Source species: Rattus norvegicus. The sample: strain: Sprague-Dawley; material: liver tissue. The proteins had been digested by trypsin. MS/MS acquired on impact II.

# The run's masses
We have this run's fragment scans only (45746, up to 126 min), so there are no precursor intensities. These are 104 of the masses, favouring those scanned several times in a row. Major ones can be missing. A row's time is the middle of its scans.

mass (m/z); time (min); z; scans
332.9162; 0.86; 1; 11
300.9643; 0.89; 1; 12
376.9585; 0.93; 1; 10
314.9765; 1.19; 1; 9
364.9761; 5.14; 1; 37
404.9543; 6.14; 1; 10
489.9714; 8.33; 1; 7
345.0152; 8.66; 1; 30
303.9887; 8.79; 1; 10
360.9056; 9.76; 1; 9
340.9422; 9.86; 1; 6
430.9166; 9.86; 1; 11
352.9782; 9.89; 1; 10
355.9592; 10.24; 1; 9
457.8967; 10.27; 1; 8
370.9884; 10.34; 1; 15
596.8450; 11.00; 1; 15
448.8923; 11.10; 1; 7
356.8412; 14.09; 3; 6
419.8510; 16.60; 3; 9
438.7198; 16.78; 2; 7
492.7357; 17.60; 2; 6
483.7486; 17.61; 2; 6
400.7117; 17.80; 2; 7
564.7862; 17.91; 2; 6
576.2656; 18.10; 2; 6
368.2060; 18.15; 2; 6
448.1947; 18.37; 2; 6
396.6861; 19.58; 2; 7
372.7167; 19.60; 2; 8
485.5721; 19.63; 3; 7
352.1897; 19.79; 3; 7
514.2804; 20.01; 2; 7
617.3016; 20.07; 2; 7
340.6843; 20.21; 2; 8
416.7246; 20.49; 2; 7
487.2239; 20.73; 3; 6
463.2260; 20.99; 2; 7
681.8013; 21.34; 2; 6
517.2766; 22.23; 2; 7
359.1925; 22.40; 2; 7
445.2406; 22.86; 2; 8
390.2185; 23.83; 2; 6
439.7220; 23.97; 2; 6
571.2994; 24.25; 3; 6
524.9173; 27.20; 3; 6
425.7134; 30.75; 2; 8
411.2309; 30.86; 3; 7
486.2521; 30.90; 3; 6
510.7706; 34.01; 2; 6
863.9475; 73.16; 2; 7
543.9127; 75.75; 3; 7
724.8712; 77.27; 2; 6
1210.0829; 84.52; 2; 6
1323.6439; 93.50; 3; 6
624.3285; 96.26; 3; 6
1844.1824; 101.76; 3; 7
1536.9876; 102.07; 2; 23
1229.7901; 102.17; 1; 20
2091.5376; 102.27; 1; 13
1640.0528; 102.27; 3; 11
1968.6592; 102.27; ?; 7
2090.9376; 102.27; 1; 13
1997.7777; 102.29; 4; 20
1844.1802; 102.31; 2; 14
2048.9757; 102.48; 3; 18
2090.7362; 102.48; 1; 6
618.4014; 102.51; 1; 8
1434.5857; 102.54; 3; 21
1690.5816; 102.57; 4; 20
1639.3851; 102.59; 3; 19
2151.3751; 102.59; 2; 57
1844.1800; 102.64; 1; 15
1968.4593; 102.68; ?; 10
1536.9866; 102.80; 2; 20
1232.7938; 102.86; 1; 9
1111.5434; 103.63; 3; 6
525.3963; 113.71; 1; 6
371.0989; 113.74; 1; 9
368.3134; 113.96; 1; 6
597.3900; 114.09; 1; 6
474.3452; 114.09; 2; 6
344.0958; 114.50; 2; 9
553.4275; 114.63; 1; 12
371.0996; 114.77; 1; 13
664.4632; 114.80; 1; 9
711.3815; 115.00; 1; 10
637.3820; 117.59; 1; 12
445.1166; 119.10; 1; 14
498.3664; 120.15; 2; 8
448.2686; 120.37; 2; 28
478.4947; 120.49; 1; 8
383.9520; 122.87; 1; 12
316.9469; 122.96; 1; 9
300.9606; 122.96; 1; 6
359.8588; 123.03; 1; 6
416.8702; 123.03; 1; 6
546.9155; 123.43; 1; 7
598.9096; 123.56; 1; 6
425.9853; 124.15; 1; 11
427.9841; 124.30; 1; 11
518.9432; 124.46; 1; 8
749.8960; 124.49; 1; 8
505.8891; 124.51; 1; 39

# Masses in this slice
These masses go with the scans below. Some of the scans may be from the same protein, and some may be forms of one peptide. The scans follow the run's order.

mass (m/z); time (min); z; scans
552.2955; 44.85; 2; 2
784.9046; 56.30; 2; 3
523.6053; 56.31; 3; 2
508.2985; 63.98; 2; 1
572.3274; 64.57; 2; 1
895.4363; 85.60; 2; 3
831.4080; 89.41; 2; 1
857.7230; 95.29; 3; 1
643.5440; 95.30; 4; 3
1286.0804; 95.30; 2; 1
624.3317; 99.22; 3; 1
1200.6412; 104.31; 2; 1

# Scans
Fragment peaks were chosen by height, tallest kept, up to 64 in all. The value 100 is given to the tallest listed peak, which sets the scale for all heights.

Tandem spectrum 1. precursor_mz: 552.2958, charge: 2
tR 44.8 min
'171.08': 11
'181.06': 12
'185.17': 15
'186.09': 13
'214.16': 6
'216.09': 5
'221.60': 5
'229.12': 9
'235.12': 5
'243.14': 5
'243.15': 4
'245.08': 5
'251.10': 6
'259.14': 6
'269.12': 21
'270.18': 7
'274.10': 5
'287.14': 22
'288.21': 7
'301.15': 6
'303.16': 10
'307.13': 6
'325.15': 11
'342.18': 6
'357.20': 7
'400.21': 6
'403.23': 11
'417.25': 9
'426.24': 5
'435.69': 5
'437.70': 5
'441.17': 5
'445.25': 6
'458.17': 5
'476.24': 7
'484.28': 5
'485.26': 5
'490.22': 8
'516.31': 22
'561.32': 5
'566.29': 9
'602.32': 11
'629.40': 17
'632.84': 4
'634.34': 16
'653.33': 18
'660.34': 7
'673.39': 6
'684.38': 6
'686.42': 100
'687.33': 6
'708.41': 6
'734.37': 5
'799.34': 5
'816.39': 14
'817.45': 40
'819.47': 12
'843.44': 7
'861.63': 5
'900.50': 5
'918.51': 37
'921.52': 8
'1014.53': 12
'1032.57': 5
Best hit: ANTMGLVIER (prob. 0.99)
Identified fragments:
686.42  y6
817.45  y7
918.51  y8
516.31  y4
287.14  b3
269.12  b3-H2O
629.40  y5
186.09  b2
270.18  internal-GLV
259.14  a3
900.50  y8-H2O
1032.57  y9
458.17  b5-NH3

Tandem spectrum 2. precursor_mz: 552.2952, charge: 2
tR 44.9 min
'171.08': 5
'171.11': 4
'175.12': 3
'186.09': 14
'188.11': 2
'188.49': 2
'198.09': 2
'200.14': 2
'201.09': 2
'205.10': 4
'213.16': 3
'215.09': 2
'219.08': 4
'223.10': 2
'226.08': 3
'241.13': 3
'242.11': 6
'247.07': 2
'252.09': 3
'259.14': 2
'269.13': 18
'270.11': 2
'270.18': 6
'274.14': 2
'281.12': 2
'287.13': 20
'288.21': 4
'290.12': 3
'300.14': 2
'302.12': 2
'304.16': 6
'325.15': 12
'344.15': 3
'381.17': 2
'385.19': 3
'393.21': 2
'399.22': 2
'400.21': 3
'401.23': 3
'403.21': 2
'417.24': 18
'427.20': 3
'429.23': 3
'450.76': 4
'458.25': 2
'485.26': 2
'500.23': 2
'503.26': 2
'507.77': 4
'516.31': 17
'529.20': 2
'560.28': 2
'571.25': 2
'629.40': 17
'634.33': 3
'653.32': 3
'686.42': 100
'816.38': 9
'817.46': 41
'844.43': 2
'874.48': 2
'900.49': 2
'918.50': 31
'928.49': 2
Same precursor as scan 1 and at about the same time. The peaks in common include that scan's b2, b3, y4, y5, y6, y7 and y8.
Best hit: ANTMGLVIER (prob. 0.99)
Identified fragments:
686.42  y6
817.46  y7
918.50  y8
287.13  b3
269.13  b3-H2O
417.24  y3
629.40  y5
516.31  y4
186.09  b2
270.18  internal-GLV
304.16  y2
450.76  y8-H2O++
507.77  y9-H2O++
171.11  internal-GL
175.12  y1
290.12  internal-TMG
213.16  internal-LV
270.11  b3-NH3
571.25  b6-NH3
259.14  a3
900.49  y8-H2O

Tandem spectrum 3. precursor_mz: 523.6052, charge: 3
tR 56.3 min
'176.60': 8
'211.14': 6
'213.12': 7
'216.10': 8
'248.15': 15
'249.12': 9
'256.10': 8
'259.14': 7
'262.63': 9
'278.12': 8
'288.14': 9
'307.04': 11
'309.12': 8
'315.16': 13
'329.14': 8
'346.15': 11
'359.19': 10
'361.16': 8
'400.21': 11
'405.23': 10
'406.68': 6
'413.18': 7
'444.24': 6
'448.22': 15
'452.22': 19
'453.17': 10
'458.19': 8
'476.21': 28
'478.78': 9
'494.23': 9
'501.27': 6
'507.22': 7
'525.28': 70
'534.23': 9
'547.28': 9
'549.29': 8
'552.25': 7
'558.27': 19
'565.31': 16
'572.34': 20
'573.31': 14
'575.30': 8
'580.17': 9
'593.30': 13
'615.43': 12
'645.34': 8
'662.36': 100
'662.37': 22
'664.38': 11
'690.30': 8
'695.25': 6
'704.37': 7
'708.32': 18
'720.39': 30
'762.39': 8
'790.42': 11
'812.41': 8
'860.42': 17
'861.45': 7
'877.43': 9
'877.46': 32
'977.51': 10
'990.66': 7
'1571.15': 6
Best hit: STGTFVVSQPLNYR (prob. 0.99)
Identified fragments:
662.36  y5
877.46  y7
476.21  b5-H2O
452.22  y3
860.42  y7-NH3
565.31  y4
593.30  b6
790.42  y6
494.23  b5
329.14  b4-H2O
645.34  y5-NH3

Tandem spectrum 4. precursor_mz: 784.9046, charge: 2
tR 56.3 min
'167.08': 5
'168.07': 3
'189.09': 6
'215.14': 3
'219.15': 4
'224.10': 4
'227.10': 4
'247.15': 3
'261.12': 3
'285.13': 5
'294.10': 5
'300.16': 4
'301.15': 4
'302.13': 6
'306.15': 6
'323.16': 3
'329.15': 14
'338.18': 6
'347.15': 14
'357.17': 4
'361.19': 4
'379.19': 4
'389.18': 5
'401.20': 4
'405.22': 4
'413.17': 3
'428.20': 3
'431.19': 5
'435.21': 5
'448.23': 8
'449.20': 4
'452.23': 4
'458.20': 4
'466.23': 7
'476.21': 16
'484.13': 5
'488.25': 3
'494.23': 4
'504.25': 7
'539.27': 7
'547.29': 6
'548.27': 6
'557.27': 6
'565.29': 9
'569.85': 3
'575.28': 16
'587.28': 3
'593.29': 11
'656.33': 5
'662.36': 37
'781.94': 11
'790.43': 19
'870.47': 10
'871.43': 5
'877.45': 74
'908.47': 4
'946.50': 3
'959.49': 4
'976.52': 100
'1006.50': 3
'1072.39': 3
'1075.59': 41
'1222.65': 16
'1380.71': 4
The same neutral mass as scan 3, at another charge and at about the same time. The peaks in common include that scan's b6, y3, y5, y6 and y7.
Best hit: STGTFVVSQPLNYR (prob. 0.99)
Identified fragments:
976.52  y8
877.45  y7
1075.59  y9
662.36  y5
790.43  y6
1222.65  y10
575.28  b6-H2O
476.21  b5-H2O
347.15  b4
329.15  b4-H2O
593.29  b6
565.29  a6
338.18  y2
189.09  b2
435.21  y3-NH3
1380.71  y12
959.49  y8-NH3
452.23  y3
488.25  internal-PLNY

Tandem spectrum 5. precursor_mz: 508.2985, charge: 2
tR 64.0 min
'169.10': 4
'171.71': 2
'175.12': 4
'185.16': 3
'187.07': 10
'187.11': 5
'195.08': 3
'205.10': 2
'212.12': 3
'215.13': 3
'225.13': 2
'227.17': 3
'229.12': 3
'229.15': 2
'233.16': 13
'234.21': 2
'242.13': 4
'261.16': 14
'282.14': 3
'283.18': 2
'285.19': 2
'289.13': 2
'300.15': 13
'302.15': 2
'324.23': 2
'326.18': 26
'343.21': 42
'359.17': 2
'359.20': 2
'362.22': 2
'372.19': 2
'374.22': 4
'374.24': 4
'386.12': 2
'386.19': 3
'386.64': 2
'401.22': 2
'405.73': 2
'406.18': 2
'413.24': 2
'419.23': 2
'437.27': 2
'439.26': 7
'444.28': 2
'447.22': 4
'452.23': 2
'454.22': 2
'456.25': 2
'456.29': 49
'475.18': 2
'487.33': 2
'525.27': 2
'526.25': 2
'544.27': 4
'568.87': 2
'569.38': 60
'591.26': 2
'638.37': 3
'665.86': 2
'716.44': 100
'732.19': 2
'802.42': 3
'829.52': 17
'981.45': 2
Best hit: GEIFLLPAR (prob. 0.99)
Identified fragments:
716.44  y6
569.38  y5
456.29  y4
343.21  y3
326.18  y3-NH3
829.52  y7
261.16  internal-IF
300.15  b3
187.07  b2
439.26  y4-NH3
169.10  internal-PA
175.12  y1
374.24  internal-IFL
447.22  b4
282.14  b3-H2O
419.23  a4
487.33  internal-IFLL
285.19  y5++
324.23  internal-LLP

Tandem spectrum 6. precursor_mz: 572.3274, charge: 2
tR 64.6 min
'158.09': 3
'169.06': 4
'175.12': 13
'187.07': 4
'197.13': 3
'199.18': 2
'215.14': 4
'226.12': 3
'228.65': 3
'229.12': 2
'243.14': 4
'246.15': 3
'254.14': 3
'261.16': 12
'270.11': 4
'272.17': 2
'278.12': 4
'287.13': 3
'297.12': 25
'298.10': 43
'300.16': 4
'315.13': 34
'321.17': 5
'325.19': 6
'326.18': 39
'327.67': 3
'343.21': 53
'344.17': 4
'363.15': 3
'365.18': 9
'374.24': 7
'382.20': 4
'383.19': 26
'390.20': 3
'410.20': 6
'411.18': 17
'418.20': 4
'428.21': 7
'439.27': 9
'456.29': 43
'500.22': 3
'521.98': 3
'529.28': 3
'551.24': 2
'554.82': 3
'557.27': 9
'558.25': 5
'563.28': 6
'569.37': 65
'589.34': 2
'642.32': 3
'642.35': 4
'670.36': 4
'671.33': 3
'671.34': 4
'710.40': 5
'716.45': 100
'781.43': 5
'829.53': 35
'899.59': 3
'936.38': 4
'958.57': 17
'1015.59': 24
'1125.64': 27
Relative to scan 5, the neutral mass is about 128.06 Da heavier. The peaks in common include that scan's y1, y3, y4, y5, y6 and y7. Moved by the same mass: that scan's b2 to 315.13 (b3 here), b3 to 428.21 (b4 here).
Best hit: QGEIFLLPAR (prob. 0.99)
Identified fragments:
716.45  y6
569.37  y5
343.21  y3
298.10  b3-NH3
456.29  y4
326.18  y3-NH3
829.53  y7
315.13  b3
297.12  b3-H2O
1015.59  y9
958.57  y8
411.18  b4-NH3
175.12  y1
261.16  internal-IF
557.27  b5-H2O
439.27  y4-NH3
374.24  internal-IFL
428.21  b4
410.20  b4-H2O
558.25  b5-NH3
670.36  b6-H2O
169.06  b2-NH3
300.16  internal-GEI
671.34  b6-NH3
246.15  y2
158.09  a2
390.20  internal-EIF
287.13  a3

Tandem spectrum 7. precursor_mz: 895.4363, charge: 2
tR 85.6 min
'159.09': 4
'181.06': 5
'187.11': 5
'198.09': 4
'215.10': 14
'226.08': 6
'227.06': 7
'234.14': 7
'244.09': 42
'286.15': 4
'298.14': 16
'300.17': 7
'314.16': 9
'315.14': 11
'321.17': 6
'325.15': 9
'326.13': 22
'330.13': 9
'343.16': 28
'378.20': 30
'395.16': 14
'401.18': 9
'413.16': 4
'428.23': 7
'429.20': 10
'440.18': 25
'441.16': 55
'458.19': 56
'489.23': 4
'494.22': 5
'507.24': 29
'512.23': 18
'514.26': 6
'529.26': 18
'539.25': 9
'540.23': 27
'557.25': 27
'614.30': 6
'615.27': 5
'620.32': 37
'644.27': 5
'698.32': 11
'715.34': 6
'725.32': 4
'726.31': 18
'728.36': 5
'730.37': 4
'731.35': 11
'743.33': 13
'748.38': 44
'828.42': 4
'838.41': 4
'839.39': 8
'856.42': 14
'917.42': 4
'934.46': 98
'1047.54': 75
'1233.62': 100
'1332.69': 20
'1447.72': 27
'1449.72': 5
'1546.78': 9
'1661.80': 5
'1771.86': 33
Best hit: QDVDVWLWQLEGSSK (prob. 0.99)
Identified fragments:
1233.62  y10
934.46  y8
1047.54  y9
458.19  b4
441.16  b4-NH3
748.38  y7
244.09  b2
620.32  y6
378.20  y4
507.24  y5
343.16  b3
540.23  b5-NH3
1447.72  y12
557.25  b5
440.18  b4-H2O
326.13  b3-NH3
1332.69  y11
529.26  a5
726.31  b6-NH3
856.42  b7
743.33  b6
731.35  y7-NH3
315.14  internal-WQ
429.20  internal-DVDV
330.13  internal-DVD
1546.78  y13
539.25  b5-H2O
325.15  b3-H2O
401.18  internal-DVW
839.39  b7-NH3
300.17  internal-WL
428.23  internal-LWQ
234.14  y2
227.06  b2-NH3
226.08  b2-H2O
321.17  y3
715.34  a6
614.30  internal-WLWQ
514.26  internal-DVWL
1661.80  y14
917.42  y8-NH3
828.42  a7
838.41  b7-H2O
725.32  b6-H2O
286.15  internal-VW
489.23  y5-H2O
159.09  imm W
730.37  y7-H2O

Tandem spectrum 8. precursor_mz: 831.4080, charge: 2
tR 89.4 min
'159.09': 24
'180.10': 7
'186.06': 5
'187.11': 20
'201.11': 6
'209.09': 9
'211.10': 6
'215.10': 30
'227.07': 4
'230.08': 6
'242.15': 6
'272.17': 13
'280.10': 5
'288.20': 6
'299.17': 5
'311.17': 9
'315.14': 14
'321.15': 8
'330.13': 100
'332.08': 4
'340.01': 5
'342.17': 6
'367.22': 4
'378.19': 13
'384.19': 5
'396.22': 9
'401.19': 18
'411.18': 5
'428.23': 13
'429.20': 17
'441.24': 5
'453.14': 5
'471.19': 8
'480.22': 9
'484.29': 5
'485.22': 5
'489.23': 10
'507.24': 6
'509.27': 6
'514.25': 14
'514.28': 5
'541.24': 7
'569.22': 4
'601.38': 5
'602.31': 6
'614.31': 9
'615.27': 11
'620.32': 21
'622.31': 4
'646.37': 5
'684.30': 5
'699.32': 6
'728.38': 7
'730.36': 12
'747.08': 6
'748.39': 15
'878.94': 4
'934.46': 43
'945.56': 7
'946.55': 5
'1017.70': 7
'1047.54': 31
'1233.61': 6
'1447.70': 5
Against scan 7, the neutral mass is about 128.06 Da lighter. The peaks in common include that scan's y4, y5, y6, y7, y8, y9, y10 and y12. Moved by the same mass: that scan's b3 to 215.10 (b2 here), b4 to 330.13 (b3 here), b5 to 429.20 (b4 here), b6 to 615.27 (b5 here).
Best hit: DVDVWLWQLEGSSK (prob. 0.99)
Identified fragments:
330.13  b3
934.46  y8
1047.54  y9
215.10  b2
620.32  y6
187.11  a2
429.20  b4
748.39  y7
315.14  internal-WQ
378.19  y4
428.23  internal-LWQ
615.27  b5
489.23  y5-H2O
614.31  internal-WLWQ
602.31  y6-H2O
1233.61  y10
242.15  internal-QL
507.24  y5
411.18  b4-H2O
1447.70  y12

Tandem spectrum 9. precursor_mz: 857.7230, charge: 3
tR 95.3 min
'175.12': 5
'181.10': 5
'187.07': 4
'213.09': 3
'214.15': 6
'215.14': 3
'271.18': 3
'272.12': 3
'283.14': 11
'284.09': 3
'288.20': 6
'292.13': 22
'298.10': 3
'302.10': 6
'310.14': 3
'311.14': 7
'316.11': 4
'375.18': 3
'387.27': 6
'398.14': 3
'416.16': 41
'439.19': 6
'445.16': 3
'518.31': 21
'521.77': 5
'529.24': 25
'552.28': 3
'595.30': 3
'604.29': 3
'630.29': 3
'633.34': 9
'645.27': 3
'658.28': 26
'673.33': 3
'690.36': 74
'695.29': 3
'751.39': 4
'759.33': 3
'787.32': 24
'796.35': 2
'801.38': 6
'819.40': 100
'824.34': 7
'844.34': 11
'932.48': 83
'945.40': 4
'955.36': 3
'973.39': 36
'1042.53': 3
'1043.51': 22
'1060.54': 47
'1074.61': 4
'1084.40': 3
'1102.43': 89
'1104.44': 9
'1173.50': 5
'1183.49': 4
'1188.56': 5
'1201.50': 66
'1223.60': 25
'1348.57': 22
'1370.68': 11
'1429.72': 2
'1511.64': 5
Best hit: DYHIEEGEEVFYQLEGDMVLR (prob. 0.99)
Identified fragments:
819.40  y7
1102.43  b9
932.48  y8
690.36  y6
1201.50  b10
1060.54  y9
416.16  b3
973.39  b8
658.28  b5
529.24  b4
1223.60  y10
787.32  b6
1348.57  b11
292.13  internal-YQ
1043.51  y9-NH3
518.31  y4
1370.68  y11
283.14  internal-FY-CO
844.34  b7
633.34  y5
311.14  internal-FY
439.19  internal-FYQ
801.38  y7-H2O
288.20  y2
387.27  y3
521.77  y9-H2O++
175.12  y1
1173.50  a10
316.11  internal-EEG
1183.49  b10-H2O
187.07  internal-EG
398.14  b3-H2O
673.33  y6-NH3
1042.53  y9-H2O
298.10  internal-EEG-H2O
630.29  a5
445.16  internal-EEGE
271.18  y2-NH3
552.28  internal-FYQL

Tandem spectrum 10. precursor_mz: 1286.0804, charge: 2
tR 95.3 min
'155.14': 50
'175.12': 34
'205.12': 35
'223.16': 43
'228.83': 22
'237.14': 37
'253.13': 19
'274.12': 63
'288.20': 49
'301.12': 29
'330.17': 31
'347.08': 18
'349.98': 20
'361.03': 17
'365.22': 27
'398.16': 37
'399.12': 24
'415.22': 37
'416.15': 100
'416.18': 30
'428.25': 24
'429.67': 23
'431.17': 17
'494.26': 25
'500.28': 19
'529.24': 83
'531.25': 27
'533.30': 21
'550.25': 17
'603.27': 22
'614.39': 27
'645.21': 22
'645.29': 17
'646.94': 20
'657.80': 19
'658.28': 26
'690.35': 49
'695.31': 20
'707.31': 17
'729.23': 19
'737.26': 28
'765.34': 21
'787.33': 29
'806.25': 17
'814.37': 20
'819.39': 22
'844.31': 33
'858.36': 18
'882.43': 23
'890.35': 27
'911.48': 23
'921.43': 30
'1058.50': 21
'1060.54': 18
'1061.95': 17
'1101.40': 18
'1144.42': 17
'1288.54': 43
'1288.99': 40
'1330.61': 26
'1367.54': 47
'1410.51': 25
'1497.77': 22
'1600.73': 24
The same neutral mass as scan 9, at another charge and at about the same time. Shared peaks include that scan's b4, b5, b6, y1, y2, y6, y7 and y9.
Best hit: DYHIEEGEEVFYQLEGDMVLR (prob. 0.90)
Identified fragments:
416.15  b3
529.24  b4
288.20  y2
690.35  y6
175.12  y1
787.33  b6
658.28  b5
819.39  y7
1060.54  y9

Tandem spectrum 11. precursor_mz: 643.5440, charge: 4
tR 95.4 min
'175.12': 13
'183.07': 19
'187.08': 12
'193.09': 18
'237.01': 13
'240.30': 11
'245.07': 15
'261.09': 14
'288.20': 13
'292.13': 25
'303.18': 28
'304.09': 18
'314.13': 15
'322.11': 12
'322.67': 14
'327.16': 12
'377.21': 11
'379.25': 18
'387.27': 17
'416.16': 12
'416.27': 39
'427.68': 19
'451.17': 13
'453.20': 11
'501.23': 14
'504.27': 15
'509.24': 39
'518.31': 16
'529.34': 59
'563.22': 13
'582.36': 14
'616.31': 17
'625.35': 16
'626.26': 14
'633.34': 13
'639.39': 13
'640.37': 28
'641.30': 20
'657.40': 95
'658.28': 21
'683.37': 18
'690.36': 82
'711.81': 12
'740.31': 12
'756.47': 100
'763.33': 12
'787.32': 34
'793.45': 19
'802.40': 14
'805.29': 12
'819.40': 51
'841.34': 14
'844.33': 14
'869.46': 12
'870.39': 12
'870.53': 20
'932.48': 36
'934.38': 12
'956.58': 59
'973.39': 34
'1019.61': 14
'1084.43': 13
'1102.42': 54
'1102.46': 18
The same neutral mass as scan 9, in a different charge state and at about the same time. Recurring here: that scan's y1, y2, y3, y4, y5, y6, y7 and y8.
Best hit: DYHIEEGEEVFYQLEGDMVLR (prob. 0.99)
Identified fragments:
690.36  y6
1102.42  b9
819.40  y7
932.48  y8
973.39  b8
787.32  b6
658.28  b5
616.31  y5-NH3
387.27  y3
518.31  y4
261.09  b2-H2O
844.33  b7
633.34  y5
1084.43  b9-H2O
288.20  y2
175.12  y1
416.16  b3

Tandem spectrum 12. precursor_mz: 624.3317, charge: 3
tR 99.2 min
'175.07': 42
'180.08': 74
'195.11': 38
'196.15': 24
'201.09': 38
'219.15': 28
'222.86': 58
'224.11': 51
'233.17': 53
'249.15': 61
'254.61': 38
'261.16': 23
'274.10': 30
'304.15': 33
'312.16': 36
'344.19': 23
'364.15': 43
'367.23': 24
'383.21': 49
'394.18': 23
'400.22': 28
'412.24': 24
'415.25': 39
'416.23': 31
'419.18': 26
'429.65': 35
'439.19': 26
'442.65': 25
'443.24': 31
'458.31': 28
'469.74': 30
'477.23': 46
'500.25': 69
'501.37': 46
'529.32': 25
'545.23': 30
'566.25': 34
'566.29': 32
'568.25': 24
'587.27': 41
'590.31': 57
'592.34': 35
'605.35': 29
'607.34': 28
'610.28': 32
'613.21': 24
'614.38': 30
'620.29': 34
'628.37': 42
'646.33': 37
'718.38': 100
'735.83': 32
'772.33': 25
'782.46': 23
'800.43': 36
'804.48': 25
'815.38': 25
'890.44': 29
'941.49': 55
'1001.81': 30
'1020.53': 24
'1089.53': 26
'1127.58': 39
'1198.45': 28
Best hit: FTDLIQLVEFYQLNK (prob. 0.90)
Identified fragments:
718.38  b6
590.31  b5
477.23  b4
364.15  b3
261.16  y2

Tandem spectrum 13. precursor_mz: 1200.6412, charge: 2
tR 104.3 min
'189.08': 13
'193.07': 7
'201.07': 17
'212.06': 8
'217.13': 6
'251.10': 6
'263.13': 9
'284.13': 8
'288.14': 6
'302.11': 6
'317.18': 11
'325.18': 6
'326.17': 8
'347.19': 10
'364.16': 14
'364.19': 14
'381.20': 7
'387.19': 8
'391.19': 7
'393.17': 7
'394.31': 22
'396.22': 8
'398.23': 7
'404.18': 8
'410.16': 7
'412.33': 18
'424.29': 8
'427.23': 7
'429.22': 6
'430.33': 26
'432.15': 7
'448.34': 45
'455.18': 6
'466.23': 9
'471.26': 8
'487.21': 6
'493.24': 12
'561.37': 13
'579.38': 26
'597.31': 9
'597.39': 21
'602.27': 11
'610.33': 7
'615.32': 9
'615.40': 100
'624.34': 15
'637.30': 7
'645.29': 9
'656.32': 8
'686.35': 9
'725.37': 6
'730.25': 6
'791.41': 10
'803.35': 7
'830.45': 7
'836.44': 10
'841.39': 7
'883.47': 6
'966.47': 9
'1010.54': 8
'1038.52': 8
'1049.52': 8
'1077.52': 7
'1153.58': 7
Best hit: LYSFLLNESPLNPLLASFFSK (prob. 0.60)
Identified fragments:
624.34  b5
364.19  b3
493.24  b4-H2O
597.31  y5-H2O
686.35  y6
615.32  y5
1010.54  y18-NH3++
1049.52  b9-H2O
610.33  y11-NH3++

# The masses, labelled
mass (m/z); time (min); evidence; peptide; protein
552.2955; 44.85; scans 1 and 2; ANTMGLVIER; Haao
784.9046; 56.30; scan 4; STGTFVVSQPLNYR; Aldh9a1
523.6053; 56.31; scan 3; STGTFVVSQPLNYR; Aldh9a1
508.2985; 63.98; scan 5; GEIFLLPAR; Haao
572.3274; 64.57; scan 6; QGEIFLLPAR; Haao
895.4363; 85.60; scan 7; QDVDVWLWQLEGSSK; Haao
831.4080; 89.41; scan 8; DVDVWLWQLEGSSK; Haao
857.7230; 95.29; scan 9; DYHIEEGEEVFYQLEGDMVLR; Haao
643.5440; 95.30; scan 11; DYHIEEGEEVFYQLEGDMVLR; Haao
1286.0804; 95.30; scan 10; DYHIEEGEEVFYQLEGDMVLR; Haao
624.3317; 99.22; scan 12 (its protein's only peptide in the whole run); FTDLIQLVEFYQLNK; Grb14 (rests on one peptide)
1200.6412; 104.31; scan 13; LYSFLLNESPLNPLLASFFSK (uncertain); Ppp6r3, if the peptide is right

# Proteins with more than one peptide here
- Scans 1, 2, 5, 6, 7, 8, 9, 10 and 11: 6 peptides of 3-hydroxyanthranilate 3,4-dioxygenase (Haao, P46953). These scans cover residues 45-65, 79-88, 97-106 and 224-238 of its 286 residues.